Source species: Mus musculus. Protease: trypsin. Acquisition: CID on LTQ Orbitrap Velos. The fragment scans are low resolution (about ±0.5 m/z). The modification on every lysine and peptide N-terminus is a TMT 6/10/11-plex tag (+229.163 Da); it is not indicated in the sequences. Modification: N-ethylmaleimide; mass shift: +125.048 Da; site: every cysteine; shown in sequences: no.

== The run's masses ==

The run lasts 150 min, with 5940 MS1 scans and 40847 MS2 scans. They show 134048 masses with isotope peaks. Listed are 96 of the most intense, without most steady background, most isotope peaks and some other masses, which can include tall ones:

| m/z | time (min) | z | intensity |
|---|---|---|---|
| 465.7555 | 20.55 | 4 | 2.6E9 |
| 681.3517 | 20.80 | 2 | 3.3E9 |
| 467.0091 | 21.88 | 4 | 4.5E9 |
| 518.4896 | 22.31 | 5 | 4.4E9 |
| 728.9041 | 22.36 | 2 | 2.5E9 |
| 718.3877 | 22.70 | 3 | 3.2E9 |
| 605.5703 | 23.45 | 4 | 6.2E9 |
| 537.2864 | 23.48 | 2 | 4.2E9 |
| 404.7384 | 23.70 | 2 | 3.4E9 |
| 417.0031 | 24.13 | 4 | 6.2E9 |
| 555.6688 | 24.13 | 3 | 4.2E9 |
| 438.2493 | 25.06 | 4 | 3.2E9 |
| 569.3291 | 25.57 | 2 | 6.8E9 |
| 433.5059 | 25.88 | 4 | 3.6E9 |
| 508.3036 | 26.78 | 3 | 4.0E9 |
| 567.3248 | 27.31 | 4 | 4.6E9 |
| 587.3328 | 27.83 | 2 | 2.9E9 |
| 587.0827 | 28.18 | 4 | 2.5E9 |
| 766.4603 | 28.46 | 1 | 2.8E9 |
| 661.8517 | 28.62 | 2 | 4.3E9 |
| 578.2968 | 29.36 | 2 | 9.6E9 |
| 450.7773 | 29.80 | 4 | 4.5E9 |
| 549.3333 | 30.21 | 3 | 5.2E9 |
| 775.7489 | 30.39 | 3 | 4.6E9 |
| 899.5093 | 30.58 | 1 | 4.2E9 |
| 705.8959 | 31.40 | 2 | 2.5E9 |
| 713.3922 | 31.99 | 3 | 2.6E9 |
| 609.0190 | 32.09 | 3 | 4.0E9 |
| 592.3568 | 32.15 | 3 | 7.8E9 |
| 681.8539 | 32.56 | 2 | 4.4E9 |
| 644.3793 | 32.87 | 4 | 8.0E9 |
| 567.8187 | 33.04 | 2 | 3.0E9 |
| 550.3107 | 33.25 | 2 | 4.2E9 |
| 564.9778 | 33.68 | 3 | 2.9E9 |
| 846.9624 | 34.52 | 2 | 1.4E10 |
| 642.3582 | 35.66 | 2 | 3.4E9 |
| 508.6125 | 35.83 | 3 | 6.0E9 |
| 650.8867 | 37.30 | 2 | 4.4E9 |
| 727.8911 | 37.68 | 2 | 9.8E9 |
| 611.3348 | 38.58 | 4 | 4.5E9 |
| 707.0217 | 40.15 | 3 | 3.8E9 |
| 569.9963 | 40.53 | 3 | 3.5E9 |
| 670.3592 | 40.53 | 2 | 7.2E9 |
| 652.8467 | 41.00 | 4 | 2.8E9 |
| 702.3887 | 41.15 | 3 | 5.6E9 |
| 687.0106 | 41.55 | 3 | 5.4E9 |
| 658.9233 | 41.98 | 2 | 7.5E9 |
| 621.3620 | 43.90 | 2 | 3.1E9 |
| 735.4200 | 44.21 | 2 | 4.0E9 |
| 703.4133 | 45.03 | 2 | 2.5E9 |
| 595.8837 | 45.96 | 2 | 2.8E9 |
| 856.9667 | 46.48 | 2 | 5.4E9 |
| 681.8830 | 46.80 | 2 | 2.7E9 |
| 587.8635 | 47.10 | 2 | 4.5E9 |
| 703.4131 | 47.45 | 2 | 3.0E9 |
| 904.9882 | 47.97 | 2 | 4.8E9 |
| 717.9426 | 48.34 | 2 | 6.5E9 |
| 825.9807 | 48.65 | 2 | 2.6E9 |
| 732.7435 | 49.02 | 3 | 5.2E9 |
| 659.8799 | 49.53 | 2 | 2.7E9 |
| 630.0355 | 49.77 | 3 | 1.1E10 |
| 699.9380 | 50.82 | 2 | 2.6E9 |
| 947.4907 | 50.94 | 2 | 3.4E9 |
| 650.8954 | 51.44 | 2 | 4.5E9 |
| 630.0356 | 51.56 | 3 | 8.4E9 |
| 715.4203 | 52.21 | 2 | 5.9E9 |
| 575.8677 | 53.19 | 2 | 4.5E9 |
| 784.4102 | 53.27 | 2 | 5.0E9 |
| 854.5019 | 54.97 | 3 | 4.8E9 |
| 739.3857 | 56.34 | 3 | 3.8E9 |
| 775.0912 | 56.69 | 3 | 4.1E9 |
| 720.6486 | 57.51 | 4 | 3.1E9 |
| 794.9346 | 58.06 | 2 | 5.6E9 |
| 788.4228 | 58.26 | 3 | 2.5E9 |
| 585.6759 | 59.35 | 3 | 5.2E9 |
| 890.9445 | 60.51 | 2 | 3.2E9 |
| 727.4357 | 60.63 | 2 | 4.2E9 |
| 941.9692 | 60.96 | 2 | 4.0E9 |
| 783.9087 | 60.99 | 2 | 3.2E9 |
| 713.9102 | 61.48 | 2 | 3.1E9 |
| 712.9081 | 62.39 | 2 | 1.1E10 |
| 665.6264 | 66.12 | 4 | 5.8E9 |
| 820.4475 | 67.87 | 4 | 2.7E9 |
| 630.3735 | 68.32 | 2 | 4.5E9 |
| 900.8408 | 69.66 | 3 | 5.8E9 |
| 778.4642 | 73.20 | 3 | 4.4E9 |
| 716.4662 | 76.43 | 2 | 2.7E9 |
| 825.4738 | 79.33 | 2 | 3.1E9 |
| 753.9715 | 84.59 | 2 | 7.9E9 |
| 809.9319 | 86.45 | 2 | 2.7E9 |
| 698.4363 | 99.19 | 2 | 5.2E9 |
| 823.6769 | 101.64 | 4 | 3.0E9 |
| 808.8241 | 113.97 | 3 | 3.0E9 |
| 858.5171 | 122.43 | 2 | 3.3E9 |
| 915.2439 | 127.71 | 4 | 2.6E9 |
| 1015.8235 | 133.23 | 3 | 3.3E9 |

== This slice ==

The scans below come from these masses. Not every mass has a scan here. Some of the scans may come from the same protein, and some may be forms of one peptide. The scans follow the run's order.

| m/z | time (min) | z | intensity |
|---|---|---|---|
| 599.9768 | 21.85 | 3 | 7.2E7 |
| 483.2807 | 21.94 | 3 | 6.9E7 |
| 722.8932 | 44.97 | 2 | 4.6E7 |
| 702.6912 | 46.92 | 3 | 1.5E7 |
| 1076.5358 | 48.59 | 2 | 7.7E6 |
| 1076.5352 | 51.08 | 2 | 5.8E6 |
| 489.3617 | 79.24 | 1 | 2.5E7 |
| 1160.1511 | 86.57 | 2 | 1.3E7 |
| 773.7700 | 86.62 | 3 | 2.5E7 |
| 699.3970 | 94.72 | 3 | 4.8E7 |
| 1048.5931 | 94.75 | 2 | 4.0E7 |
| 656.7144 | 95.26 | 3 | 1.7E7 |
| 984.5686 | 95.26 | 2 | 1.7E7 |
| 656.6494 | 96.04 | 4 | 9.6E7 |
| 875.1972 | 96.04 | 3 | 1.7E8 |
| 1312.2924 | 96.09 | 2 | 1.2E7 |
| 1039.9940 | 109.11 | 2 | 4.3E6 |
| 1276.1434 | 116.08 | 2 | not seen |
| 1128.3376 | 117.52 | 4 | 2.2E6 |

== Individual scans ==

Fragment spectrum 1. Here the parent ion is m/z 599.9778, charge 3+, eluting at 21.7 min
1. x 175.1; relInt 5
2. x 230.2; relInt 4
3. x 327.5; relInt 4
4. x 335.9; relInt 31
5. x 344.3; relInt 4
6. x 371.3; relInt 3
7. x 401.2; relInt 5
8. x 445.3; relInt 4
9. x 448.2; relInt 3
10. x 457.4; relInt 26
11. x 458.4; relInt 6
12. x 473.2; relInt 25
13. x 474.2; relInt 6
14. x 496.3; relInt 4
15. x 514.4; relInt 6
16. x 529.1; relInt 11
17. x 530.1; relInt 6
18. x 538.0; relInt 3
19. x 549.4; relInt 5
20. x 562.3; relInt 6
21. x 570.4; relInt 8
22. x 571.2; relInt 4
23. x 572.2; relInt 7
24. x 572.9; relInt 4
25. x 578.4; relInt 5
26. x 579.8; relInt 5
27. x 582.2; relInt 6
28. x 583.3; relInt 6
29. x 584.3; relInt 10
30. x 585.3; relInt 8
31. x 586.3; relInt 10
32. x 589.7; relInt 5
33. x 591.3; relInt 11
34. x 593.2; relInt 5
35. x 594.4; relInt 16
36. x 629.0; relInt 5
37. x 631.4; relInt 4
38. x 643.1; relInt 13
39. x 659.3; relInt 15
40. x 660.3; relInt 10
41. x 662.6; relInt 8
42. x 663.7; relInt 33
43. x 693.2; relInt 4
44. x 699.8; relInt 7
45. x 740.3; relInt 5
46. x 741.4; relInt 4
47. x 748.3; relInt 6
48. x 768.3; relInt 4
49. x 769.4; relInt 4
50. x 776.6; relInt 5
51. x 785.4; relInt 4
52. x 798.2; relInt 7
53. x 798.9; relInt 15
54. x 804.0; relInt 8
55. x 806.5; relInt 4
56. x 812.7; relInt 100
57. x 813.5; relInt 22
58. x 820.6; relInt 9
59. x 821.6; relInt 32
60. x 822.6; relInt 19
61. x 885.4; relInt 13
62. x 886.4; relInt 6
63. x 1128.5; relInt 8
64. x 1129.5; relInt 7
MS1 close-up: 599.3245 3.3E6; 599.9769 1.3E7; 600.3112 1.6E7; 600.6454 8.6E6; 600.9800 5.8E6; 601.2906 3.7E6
Peptide matches:
1) NEWPEQDRLPER: 0.99
Protein: UbiA prenyltransferase domain-containing protein 1 (Ubiad1, Q9DC60)
Peak labels: y1 (175.1); y3 (401.2); y4 (514.4); y5^2+ (335.9); y6 (785.4); y7^2+ (457.4); y9^2+ (570.4); y10^2+ (663.7); b1 (344.3); b2 (473.2); b3 (659.3); b5 (885.4); b7 (1128.5); b8^2+ (643.1); b11^2+ (812.7); y4-18 (496.3); a2 (445.3); a3 (631.4); precursor-18^3+ (594.4); b2 13C (474.2); b5 13C (886.4)

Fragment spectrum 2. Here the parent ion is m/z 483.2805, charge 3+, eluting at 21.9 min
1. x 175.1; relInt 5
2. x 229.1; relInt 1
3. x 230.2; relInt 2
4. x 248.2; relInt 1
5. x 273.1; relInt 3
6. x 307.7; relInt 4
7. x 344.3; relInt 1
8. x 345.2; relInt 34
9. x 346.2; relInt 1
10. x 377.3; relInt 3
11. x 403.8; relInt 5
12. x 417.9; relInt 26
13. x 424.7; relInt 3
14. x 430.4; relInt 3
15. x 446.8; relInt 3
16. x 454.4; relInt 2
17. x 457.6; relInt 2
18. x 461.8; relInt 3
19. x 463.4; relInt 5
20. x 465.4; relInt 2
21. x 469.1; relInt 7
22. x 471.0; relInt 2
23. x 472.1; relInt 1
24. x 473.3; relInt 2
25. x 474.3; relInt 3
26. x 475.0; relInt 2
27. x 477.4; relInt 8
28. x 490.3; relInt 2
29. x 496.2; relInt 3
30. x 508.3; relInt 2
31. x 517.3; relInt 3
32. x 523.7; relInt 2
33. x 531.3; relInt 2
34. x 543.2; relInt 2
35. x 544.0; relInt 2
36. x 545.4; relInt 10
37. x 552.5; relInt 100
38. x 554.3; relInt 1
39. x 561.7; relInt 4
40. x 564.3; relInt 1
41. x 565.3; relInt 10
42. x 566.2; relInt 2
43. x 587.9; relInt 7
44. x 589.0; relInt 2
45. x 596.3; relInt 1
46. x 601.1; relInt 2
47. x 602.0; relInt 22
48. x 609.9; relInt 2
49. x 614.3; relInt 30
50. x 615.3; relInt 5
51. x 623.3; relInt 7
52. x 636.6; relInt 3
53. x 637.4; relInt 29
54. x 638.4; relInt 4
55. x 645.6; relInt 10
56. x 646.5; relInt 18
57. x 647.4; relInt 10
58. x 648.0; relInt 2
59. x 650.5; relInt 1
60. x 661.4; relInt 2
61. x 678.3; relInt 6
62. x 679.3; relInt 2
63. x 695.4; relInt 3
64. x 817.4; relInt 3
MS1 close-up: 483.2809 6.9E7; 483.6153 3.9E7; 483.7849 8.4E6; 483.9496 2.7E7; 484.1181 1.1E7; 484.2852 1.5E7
Peptide matches:
1) DYGLRPSAIAR: 0.99
Protein: Transmembrane protein 238 (Tmem238, A9JSM3)
Peak labels: y1 (175.1); y4 (430.4); y5 (517.3); y6 (614.3); y6^2+ (307.7); y10^2+ (552.5); b1 (345.2); b2 (508.3); b3 (565.3); b4 (678.3); b5^2+ (417.9); b8^2+ (545.4); b9^2+ (602.0); b10^2+ (637.4); b5-17 (817.4); b3 13C (566.2); y6 13C (615.3); b4 13C (679.3)

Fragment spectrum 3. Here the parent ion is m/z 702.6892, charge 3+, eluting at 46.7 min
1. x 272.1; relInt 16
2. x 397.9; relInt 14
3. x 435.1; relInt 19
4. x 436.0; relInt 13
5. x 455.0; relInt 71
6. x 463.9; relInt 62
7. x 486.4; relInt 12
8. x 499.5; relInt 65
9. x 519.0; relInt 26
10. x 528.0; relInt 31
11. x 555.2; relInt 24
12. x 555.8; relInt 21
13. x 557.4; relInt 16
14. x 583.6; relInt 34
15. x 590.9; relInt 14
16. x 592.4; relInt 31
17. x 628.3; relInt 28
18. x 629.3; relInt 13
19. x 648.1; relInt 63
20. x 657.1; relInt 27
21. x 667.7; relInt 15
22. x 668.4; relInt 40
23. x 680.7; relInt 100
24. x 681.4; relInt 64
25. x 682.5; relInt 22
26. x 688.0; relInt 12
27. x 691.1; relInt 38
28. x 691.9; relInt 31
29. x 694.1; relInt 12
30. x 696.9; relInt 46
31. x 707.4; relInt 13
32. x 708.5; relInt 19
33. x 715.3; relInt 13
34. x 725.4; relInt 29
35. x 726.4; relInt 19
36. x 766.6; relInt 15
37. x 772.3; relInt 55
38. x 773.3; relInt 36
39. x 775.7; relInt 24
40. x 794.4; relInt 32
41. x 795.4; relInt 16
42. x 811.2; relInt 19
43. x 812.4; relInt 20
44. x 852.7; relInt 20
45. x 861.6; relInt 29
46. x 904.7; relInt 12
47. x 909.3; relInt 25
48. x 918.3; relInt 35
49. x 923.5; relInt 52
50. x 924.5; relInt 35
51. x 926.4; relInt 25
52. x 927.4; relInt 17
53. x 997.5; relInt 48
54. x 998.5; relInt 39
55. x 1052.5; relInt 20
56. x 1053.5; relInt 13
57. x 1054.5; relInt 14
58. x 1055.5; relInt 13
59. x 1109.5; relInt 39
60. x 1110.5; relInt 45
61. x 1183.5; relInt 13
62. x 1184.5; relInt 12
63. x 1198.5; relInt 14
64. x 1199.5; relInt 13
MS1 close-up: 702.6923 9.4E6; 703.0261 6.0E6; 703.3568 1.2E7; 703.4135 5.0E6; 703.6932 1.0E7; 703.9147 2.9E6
Peptide matches:
1) GLCSGPGAGEE[Dehydrated]SPAATLPR: 0.75
2) GLCSGPGAGEES[Dehydrated]PAATLPR: 0.10
The site of the modification is ambiguous.
Protein: Membrane-associated progesterone receptor component 2 (Pgrmc2, Q80UU9)
Peak labels for the first candidate: y2 (272.1); y4 (486.4); y5 (557.4); y7 (725.4); y8 (812.4); y9 (923.5); y10 (1052.5); y11 (1109.5); y11^2+ (555.2); y12^2+ (590.9); y14^2+ (667.7); b4 (715.3); b5 (772.3); b7 (926.4); b8 (997.5); b9 (1054.5); b9^2+ (528.0); b10 (1183.5); b10^2+ (592.4); b11^2+ (648.1); b12^2+ (691.1); b14^2+ (775.7); b15^2+ (811.2); b16^2+ (861.6); b17^2+ (918.3); y7-18 (707.4); b9-18^2+ (519.0); y6 or b3 (628.3); y9 13C (924.5); b7 13C (927.4); b8 13C (998.5); y10 13C (1053.5)

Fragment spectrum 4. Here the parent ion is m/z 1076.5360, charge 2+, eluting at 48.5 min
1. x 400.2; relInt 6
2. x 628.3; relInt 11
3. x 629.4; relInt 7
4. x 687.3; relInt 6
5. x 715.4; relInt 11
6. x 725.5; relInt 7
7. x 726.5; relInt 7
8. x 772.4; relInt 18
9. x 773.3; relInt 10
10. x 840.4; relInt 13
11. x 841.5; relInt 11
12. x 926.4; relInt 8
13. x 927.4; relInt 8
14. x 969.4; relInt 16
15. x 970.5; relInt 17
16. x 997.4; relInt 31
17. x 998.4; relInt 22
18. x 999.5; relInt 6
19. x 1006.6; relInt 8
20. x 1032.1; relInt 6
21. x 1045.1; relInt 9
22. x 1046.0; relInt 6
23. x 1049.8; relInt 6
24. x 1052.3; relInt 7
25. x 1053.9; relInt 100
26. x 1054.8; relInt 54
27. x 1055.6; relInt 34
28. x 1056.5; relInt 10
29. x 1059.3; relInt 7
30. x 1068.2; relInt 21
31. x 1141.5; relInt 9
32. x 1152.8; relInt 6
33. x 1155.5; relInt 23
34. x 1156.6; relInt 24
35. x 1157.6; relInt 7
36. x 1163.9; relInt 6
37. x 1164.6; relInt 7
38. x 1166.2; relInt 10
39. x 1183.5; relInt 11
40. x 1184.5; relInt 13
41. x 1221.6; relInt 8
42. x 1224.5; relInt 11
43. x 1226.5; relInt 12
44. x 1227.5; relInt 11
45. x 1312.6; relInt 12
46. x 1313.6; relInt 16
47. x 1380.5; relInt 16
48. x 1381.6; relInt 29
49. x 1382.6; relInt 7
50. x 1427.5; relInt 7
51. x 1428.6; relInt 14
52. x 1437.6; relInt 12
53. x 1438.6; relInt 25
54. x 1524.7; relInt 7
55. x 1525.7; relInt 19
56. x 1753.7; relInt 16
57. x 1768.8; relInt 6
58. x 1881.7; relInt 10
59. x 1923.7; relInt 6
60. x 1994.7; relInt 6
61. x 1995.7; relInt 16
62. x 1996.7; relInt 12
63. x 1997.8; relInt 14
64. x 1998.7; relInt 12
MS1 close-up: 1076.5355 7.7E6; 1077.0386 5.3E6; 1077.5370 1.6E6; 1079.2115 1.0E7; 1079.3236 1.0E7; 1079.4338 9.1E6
Peptide matches:
1) GLCSGPGAGEES[Formyl]PAATLPR: 0.70
2) GLCSGPGAGEESPAAT[Formyl]LPR: 0.15
The site of the modification is ambiguous.
Protein: Membrane-associated progesterone receptor component 2 (Pgrmc2, Q80UU9)
Peak labels for the first candidate: y7 (725.5); y8 (840.4); y9 (969.4); y11 (1155.5); y12 (1226.5); y14 (1380.5); y15 (1437.6); b2 (400.2); b4 (715.4); b5 (772.4); b7 (926.4); b8 (997.4); b10 (1183.5); b11 (1312.6); b12 (1427.5); a4 (687.3); b3 or y6 (628.3); b5 13C (773.3); b8 13C (998.4); y12 13C (1227.5)

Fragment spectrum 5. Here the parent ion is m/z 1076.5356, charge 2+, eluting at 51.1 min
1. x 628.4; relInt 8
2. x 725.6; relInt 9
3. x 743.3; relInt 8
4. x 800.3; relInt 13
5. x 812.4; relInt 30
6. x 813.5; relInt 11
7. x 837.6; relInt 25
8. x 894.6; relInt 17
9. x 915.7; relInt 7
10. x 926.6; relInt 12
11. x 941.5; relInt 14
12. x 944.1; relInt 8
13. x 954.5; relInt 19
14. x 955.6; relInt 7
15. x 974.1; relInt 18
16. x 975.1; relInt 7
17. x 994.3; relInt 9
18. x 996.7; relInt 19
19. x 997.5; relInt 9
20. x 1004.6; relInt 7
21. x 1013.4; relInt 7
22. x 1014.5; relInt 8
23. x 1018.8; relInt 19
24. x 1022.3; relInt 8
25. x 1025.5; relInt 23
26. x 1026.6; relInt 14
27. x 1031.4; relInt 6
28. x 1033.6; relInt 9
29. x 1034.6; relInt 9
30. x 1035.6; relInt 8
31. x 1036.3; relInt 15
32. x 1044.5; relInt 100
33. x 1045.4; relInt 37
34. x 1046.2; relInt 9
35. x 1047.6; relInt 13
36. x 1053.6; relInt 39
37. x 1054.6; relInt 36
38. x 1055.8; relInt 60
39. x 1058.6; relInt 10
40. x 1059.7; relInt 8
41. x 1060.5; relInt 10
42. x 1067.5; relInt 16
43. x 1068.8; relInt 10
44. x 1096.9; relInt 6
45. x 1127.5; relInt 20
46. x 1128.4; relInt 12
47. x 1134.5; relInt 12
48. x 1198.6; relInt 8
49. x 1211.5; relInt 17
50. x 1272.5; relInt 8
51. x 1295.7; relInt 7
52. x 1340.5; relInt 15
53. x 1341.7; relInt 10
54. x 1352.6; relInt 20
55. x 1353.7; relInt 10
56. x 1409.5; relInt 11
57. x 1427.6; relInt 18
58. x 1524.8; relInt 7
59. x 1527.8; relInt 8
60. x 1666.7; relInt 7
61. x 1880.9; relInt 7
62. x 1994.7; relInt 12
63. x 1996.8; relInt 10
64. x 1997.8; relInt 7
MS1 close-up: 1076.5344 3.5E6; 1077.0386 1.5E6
Peptide matches:
1) GLCS[Formyl]GPGAGEESPAATLPR: 0.90
Protein: Membrane-associated progesterone receptor component 2 (Pgrmc2, Q80UU9)
Peak labels: y8 (812.4); y9 (941.5); y11 (1127.5); y12 (1198.6); y14 (1352.6); b4 (743.3); b5 (800.3); b7 (954.5); b8 (1025.5); b10 (1211.5); b11 (1340.5); b12 (1427.6); b15 (1666.7); b17 (1880.9); y6 or b3 (628.4); b12-18 or y15 (1409.5); precursor-18^2+ (1067.5); y8 13C (813.5); b7 13C (955.6); b8 13C (1026.6); y11 13C (1128.4); b11 13C (1341.7); y14 13C (1353.7)

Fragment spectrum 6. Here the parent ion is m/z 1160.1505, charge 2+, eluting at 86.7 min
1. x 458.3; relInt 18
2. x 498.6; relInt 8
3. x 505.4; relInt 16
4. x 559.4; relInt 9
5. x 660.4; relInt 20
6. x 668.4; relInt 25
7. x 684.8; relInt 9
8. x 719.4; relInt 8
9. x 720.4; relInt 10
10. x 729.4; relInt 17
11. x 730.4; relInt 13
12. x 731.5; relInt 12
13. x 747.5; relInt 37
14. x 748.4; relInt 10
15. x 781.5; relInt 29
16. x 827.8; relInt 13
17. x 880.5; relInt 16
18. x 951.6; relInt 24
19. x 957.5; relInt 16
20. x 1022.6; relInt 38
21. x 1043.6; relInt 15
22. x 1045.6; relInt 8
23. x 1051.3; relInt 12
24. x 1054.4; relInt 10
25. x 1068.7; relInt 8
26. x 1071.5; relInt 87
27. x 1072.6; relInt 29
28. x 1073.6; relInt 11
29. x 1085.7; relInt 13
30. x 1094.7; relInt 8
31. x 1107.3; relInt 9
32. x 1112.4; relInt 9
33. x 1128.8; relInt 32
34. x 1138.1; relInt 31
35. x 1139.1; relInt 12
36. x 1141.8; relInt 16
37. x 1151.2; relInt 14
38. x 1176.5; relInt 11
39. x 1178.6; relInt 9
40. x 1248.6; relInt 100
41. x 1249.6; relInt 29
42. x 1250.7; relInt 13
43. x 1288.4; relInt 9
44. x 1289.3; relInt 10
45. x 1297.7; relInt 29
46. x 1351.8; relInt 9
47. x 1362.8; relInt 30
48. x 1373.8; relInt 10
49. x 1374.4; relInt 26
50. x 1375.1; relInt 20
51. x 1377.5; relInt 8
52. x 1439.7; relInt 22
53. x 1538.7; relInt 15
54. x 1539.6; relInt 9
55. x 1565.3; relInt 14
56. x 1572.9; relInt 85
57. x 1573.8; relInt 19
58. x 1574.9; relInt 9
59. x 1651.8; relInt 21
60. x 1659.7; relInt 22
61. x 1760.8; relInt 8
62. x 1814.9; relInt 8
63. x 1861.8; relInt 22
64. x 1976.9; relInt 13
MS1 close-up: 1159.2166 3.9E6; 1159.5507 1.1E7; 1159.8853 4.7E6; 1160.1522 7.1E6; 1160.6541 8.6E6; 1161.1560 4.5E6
Peptide matches:
1) IDTTSPLNPEAAVLYEK: 0.99
Protein: AKT-interacting protein (Aktip, Q64362)
Peak labels: y2 (505.4); y3 (668.4); y4 (781.5); y5 (880.5); y6 (951.6); y7 (1022.6); y9 (1248.6); y10 (1362.8); y12 (1572.9); y14 (1760.8); b2 (458.3); b3 (559.4); b4 (660.4); b5 (747.5); b7 (957.5); b8 (1071.5); b10 (1297.7); b12 (1439.7); b13 (1538.7); b14 (1651.8); b15 (1814.9); b5-18 (729.4); a5 (719.4); precursor-18^2+ (1151.2); b5 13C (748.4); b8 13C (1072.6); y9 13C (1249.6); b13 13C (1539.6); y12 13C (1573.8)

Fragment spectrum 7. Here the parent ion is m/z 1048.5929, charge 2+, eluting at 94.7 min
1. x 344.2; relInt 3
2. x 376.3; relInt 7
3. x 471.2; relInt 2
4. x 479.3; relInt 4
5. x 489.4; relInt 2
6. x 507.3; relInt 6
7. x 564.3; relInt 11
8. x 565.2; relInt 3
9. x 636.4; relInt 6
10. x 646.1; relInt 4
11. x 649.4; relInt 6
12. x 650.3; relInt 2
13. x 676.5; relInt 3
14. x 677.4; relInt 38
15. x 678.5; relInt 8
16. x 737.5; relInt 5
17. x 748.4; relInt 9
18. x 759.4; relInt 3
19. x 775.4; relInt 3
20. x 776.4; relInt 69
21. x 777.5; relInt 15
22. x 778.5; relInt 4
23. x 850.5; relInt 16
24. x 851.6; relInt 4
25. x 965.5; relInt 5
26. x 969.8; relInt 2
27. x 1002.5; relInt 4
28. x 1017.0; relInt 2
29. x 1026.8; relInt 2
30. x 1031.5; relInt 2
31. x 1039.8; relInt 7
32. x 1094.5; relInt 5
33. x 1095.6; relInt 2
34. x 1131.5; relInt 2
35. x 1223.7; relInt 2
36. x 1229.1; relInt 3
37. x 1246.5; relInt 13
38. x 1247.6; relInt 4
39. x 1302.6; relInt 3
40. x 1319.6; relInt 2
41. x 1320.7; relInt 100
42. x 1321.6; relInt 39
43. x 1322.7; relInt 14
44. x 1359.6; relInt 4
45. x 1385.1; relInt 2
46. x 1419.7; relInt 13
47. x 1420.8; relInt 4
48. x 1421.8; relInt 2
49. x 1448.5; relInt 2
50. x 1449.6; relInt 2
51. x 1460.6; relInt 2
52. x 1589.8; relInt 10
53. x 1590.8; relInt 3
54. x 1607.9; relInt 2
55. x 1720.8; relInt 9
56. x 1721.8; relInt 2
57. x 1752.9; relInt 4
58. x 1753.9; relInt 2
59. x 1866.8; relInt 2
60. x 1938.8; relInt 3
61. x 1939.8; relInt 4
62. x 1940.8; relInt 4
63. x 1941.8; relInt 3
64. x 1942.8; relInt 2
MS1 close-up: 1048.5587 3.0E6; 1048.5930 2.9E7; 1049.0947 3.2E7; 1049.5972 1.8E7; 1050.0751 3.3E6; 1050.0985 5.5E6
Peptide matches:
1) NYGLVPEEDITFIK: 0.99
Protein: Deoxynucleoside triphosphate triphosphohydrolase SAMHD1 (Samhd1, Q60710)
Peak labels: y1 (376.3); y2 (489.4); y3 (636.4); y4 (737.5); y5 (850.5); y6 (965.5); y7 (1094.5); y8 (1223.7); y9 (1320.7); y10 (1419.7); y13 (1752.9); b1 (344.2); b2 (507.3); b3 (564.3); b4 (677.4); b5 (776.4); b7 (1002.5); b8 (1131.5); b9 (1246.5); b10 (1359.6); b11 (1460.6); b12 (1607.9); b13 (1720.8); y9-18 (1302.6); b5-17 (759.4); a2 (479.3); a4 (649.4); a5 (748.4); y12 or b12-18 (1589.8); b3 13C (565.2); b4 13C (678.5); b5 13C (777.5); y5 13C (851.6); y7 13C (1095.6); b9 13C (1247.6); y9 13C (1321.6); y10 13C (1420.8); b13 13C (1721.8); y13 13C (1753.9)

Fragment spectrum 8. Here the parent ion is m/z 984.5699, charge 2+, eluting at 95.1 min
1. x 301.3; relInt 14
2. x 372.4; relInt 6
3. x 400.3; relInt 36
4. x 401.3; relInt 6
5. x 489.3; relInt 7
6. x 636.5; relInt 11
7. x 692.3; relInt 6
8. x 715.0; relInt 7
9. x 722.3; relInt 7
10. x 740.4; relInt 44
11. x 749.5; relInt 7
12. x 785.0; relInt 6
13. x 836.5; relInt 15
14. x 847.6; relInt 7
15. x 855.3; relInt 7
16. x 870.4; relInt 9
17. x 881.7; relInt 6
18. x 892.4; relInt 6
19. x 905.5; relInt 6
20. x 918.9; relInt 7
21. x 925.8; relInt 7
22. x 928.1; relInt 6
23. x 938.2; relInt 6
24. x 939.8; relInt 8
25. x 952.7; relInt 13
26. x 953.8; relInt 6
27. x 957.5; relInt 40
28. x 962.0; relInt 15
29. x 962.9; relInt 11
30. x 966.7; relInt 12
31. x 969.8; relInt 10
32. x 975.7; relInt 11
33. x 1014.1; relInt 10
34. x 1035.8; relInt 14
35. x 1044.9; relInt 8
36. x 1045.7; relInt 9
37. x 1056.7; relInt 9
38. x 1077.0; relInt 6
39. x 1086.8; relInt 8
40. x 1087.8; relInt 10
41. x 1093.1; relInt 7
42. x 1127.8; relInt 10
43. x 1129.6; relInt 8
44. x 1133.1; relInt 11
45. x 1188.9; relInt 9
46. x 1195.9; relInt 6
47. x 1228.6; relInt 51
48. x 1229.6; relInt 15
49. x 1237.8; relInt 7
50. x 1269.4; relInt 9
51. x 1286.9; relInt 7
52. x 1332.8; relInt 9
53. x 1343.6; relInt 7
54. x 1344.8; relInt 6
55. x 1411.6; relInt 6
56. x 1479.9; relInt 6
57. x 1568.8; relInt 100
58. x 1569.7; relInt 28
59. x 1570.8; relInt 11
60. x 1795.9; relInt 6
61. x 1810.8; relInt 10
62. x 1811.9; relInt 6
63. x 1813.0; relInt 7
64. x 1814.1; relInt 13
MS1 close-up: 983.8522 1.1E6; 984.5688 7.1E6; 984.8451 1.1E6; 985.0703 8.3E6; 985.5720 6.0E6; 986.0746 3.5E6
Peptide matches:
1) AVPQDTGFSSLFLK: 0.99
Protein: Integrator complex subunit 1 (Ints1, Q6P4S8)
Peak labels: y2 (489.3); y3 (636.5); y4 (749.5); y5 (836.5); y8 (1127.8); y9 (1228.6); y10 (1343.6); y12 (1568.8); y12^2+ (785.0); b1 (301.3); b2 (400.3); b5 (740.4); b8 (1045.7); b11 (1332.8); b12 (1479.9); y6-18 (905.5); b5-18 (722.3); a2 (372.4); a7 (870.4); precursor-18^2+ (975.7); b2 13C (401.3); y9 13C (1229.6); y10 13C (1344.8); y12 13C (1569.7)

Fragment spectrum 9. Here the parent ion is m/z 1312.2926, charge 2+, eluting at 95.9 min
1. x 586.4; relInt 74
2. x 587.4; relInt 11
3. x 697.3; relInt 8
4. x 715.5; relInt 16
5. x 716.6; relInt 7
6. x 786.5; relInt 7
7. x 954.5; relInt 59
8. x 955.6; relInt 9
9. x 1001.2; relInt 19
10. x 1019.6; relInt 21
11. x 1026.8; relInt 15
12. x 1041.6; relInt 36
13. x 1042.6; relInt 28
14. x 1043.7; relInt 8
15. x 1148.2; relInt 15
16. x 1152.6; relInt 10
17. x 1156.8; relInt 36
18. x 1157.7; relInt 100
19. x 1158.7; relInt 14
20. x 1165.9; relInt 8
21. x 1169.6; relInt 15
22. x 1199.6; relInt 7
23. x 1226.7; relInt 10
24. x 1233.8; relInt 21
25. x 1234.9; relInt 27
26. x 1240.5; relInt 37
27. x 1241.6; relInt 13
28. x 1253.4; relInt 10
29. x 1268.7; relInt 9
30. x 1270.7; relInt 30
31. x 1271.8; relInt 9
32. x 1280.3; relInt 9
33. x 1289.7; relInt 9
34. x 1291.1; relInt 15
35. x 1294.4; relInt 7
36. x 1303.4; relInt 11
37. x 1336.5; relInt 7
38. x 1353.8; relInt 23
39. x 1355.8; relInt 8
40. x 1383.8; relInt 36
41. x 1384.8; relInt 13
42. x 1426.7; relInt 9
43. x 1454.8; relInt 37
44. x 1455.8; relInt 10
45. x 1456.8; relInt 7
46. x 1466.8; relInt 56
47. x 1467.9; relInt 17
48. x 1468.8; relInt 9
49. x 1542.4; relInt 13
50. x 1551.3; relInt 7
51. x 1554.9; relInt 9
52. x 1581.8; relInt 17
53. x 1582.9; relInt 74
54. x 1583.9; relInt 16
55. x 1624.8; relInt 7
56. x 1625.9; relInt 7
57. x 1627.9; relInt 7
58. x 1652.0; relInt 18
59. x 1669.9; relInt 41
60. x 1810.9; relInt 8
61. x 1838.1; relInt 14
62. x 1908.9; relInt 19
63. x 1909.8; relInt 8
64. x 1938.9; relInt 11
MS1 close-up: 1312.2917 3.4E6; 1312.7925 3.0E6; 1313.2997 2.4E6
Peptide matches:
1) VNEIKDILAQSPAAEPLK: 0.99
Protein: Laminin subunit beta-1 (Lamb1, P02469)
Peak labels: y3 (586.4); y4 (715.5); y5 (786.5); y7 (954.5); y8 (1041.6); y9 (1169.6); y10 (1240.5); y11 (1353.8); y12 (1466.8); y13 (1581.8); y15^2+ (1026.8); y17^2+ (1148.2); b5 (1042.6); b6 (1157.7); b7 (1270.7); b8 (1383.8); b9 (1454.8); b10 (1582.9); b11 (1669.9); b13 (1838.1); b15^2+ (1019.6); y4-18 (697.3); y9-17 (1152.6); b11-18 (1652.0); a8 (1355.8); a10 (1554.9); precursor-18^2+ (1303.4); y3 13C (587.4); y4 13C (716.6); y7 13C (955.6); b5 13C (1043.7); b6 13C (1158.7); y10 13C (1241.6); b7 13C (1271.8); b8 13C (1384.8); b9 13C (1455.8); y12 13C (1467.9); b10 13C (1583.9)

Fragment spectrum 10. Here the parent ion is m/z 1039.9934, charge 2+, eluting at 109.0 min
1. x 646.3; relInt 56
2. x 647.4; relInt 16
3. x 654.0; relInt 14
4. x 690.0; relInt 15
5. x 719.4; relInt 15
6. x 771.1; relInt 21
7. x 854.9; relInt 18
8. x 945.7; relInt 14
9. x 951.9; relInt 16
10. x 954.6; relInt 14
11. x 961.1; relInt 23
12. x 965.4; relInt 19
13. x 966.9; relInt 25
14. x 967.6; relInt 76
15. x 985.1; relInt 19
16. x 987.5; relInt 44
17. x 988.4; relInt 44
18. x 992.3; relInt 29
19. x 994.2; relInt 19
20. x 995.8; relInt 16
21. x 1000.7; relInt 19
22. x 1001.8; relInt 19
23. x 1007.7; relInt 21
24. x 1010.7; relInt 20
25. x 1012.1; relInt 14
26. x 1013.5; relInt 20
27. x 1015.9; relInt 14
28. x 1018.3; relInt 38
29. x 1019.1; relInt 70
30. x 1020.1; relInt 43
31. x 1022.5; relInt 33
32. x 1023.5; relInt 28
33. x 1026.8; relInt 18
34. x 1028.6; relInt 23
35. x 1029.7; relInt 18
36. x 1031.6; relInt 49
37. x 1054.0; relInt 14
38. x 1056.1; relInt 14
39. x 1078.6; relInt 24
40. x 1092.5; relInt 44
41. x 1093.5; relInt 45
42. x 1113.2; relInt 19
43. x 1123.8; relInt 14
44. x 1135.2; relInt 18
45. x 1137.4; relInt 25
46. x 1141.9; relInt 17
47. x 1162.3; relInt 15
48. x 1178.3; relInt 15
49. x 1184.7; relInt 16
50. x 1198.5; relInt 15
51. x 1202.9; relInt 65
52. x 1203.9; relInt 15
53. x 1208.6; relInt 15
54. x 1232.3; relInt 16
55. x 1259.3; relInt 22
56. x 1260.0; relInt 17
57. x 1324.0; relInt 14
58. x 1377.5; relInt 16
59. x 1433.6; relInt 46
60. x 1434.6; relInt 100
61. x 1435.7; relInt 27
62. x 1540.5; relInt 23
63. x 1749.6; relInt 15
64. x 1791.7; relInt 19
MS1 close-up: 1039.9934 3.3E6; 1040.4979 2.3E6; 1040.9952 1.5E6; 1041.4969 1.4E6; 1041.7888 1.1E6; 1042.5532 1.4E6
Peptide matches:
1) TWEPEDVCSFLENR: 0.60
Protein: Deoxynucleoside triphosphate triphosphohydrolase SAMHD1 (Samhd1, Q60710), if the peptide is right
Peak labels: y8 (1092.5); y11 (1433.6); b3 (646.3); b6 (987.5); b3 13C (647.4)

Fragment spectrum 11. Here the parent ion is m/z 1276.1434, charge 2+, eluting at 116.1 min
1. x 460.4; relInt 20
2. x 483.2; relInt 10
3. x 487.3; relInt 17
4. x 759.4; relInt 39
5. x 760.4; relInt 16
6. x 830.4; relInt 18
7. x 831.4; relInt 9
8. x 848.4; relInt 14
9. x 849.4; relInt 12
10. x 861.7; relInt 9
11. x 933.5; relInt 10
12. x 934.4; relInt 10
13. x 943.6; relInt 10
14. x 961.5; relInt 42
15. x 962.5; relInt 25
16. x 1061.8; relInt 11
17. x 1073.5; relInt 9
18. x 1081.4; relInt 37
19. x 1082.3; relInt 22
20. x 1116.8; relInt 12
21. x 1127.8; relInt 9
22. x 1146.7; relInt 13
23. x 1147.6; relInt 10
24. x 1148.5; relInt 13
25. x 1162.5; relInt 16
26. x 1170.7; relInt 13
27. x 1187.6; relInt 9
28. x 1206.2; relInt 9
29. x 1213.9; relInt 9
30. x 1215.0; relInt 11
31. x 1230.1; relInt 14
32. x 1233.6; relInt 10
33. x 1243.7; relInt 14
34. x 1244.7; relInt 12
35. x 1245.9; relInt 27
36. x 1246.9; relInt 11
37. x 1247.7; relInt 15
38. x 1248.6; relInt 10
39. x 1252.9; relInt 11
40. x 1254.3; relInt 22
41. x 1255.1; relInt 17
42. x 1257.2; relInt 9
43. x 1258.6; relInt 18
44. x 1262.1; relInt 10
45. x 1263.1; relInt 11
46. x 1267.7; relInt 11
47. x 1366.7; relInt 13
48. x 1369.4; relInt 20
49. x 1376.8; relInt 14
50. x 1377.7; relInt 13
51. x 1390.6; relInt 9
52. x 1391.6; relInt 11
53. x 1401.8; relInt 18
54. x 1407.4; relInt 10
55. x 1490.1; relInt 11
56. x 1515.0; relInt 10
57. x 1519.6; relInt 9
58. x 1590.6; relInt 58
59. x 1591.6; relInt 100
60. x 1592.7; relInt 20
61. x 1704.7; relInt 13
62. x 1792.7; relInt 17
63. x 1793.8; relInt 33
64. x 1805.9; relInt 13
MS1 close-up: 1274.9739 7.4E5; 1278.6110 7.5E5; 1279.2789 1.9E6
Peptide matches:
1) QEPYTLPQGFTWDALDLGDR: 0.90
Protein: Glycylpeptide N-tetradecanoyltransferase 1 (Nmt1, O70310)
Peak labels: y4 (460.4); y7 (759.4); y14 (1590.6); b2 (487.3); b5 (848.4); b6 (961.5); b9 (1243.7); b10 (1390.6); b13 (1792.7); b5-18 (830.4); b6-18 (943.6); a6 (933.5); y7 13C (760.4); b6 13C (962.5); b9 13C (1244.7)

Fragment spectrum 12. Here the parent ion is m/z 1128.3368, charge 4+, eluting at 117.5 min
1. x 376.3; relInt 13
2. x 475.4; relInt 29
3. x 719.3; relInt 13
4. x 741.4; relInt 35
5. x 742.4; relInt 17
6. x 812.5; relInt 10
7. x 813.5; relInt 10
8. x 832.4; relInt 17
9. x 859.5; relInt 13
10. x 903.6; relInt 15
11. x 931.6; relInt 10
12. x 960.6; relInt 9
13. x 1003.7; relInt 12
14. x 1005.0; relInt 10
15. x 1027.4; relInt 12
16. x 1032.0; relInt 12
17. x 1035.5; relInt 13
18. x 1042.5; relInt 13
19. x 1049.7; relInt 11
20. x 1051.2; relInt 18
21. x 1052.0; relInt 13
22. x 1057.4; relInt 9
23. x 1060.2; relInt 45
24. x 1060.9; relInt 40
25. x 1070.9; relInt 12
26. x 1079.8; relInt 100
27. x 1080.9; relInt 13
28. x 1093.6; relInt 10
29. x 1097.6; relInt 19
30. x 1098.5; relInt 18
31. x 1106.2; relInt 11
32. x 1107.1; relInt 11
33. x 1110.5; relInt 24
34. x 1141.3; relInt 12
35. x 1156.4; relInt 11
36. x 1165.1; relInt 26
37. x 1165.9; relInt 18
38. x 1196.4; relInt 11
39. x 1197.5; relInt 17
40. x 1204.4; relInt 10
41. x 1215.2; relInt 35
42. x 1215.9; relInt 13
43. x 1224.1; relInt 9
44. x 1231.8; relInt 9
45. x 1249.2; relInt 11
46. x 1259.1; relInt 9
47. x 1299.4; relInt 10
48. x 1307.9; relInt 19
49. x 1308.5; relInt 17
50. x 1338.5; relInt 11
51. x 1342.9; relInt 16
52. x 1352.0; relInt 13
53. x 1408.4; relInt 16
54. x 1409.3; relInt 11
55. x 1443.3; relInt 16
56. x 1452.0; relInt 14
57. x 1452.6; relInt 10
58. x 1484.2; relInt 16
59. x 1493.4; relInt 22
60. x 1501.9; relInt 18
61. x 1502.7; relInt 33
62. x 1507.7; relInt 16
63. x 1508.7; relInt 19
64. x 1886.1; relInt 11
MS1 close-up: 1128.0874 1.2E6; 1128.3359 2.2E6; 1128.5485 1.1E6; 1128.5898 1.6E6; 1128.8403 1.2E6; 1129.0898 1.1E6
Peptide matches:
1) TDQGLDEEGEDERSAGSLPLVSVSLSTPLTVADVAPHMK as its M+1 isotope: 0.65
2) TDQ[Deamidated]GLDEEGEDERSAGSLPLVSVSLSTPLTVADVAPHMK: 0.10
Protein: Integrator complex subunit 1 (Ints1, Q6P4S8), if the peptide is right
Peak labels for the first candidate: y1 (376.3); y4 (741.4); y5 (812.5); y8 (1097.6); y12 (1507.7); b6 (859.5); b15^2+ (931.6); b17^2+ (1003.7); b18^2+ (1060.2); b20^2+ (1165.1); b23^2+ (1307.9); b27^2+ (1501.9); b22-18^2+ (1249.2); y21^2+ or y9 (1196.4); y4 13C (742.4)

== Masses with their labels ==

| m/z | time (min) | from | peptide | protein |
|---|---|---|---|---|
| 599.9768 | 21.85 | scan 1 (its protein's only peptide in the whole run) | NEWPEQDRLPER | Ubiad1 (rests on one peptide) |
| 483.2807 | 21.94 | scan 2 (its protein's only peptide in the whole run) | DYGLRPSAIAR | Tmem238 (rests on one peptide) |
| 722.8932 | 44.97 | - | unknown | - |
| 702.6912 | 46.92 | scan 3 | GLCSGPGAGEE[Dehydrated]SPAATLPR (site uncertain) | Pgrmc2 |
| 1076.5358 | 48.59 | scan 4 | GLCSGPGAGEES[Formyl]PAATLPR (site uncertain) | Pgrmc2 |
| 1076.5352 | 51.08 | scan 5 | GLCS[Formyl]GPGAGEESPAATLPR | Pgrmc2 |
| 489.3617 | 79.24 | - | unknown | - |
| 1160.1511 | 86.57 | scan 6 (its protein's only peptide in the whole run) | IDTTSPLNPEAAVLYEK | Aktip (rests on one peptide) |
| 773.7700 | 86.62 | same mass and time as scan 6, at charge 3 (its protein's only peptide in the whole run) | IDTTSPLNPEAAVLYEK | Aktip (rests on one peptide) |
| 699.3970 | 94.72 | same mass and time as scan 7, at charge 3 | NYGLVPEEDITFIK | Samhd1 |
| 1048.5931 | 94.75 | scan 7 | NYGLVPEEDITFIK | Samhd1 |
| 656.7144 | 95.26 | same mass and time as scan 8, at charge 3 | AVPQDTGFSSLFLK | Ints1 |
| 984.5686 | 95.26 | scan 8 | AVPQDTGFSSLFLK | Ints1 |
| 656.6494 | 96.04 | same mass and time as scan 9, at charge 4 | VNEIKDILAQSPAAEPLK | Lamb1 |
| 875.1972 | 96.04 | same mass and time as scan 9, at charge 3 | VNEIKDILAQSPAAEPLK | Lamb1 |
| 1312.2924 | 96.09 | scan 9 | VNEIKDILAQSPAAEPLK | Lamb1 |
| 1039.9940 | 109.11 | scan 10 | TWEPEDVCSFLENR (uncertain) | Samhd1, if the peptide is right |
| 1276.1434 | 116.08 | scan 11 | QEPYTLPQGFTWDALDLGDR | Nmt1 |
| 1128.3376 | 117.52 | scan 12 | TDQGLDEEGEDERSAGSLPLVSVSLSTPLTVADVAPHMK as its M+1 isotope (uncertain) | Ints1, if the peptide is right |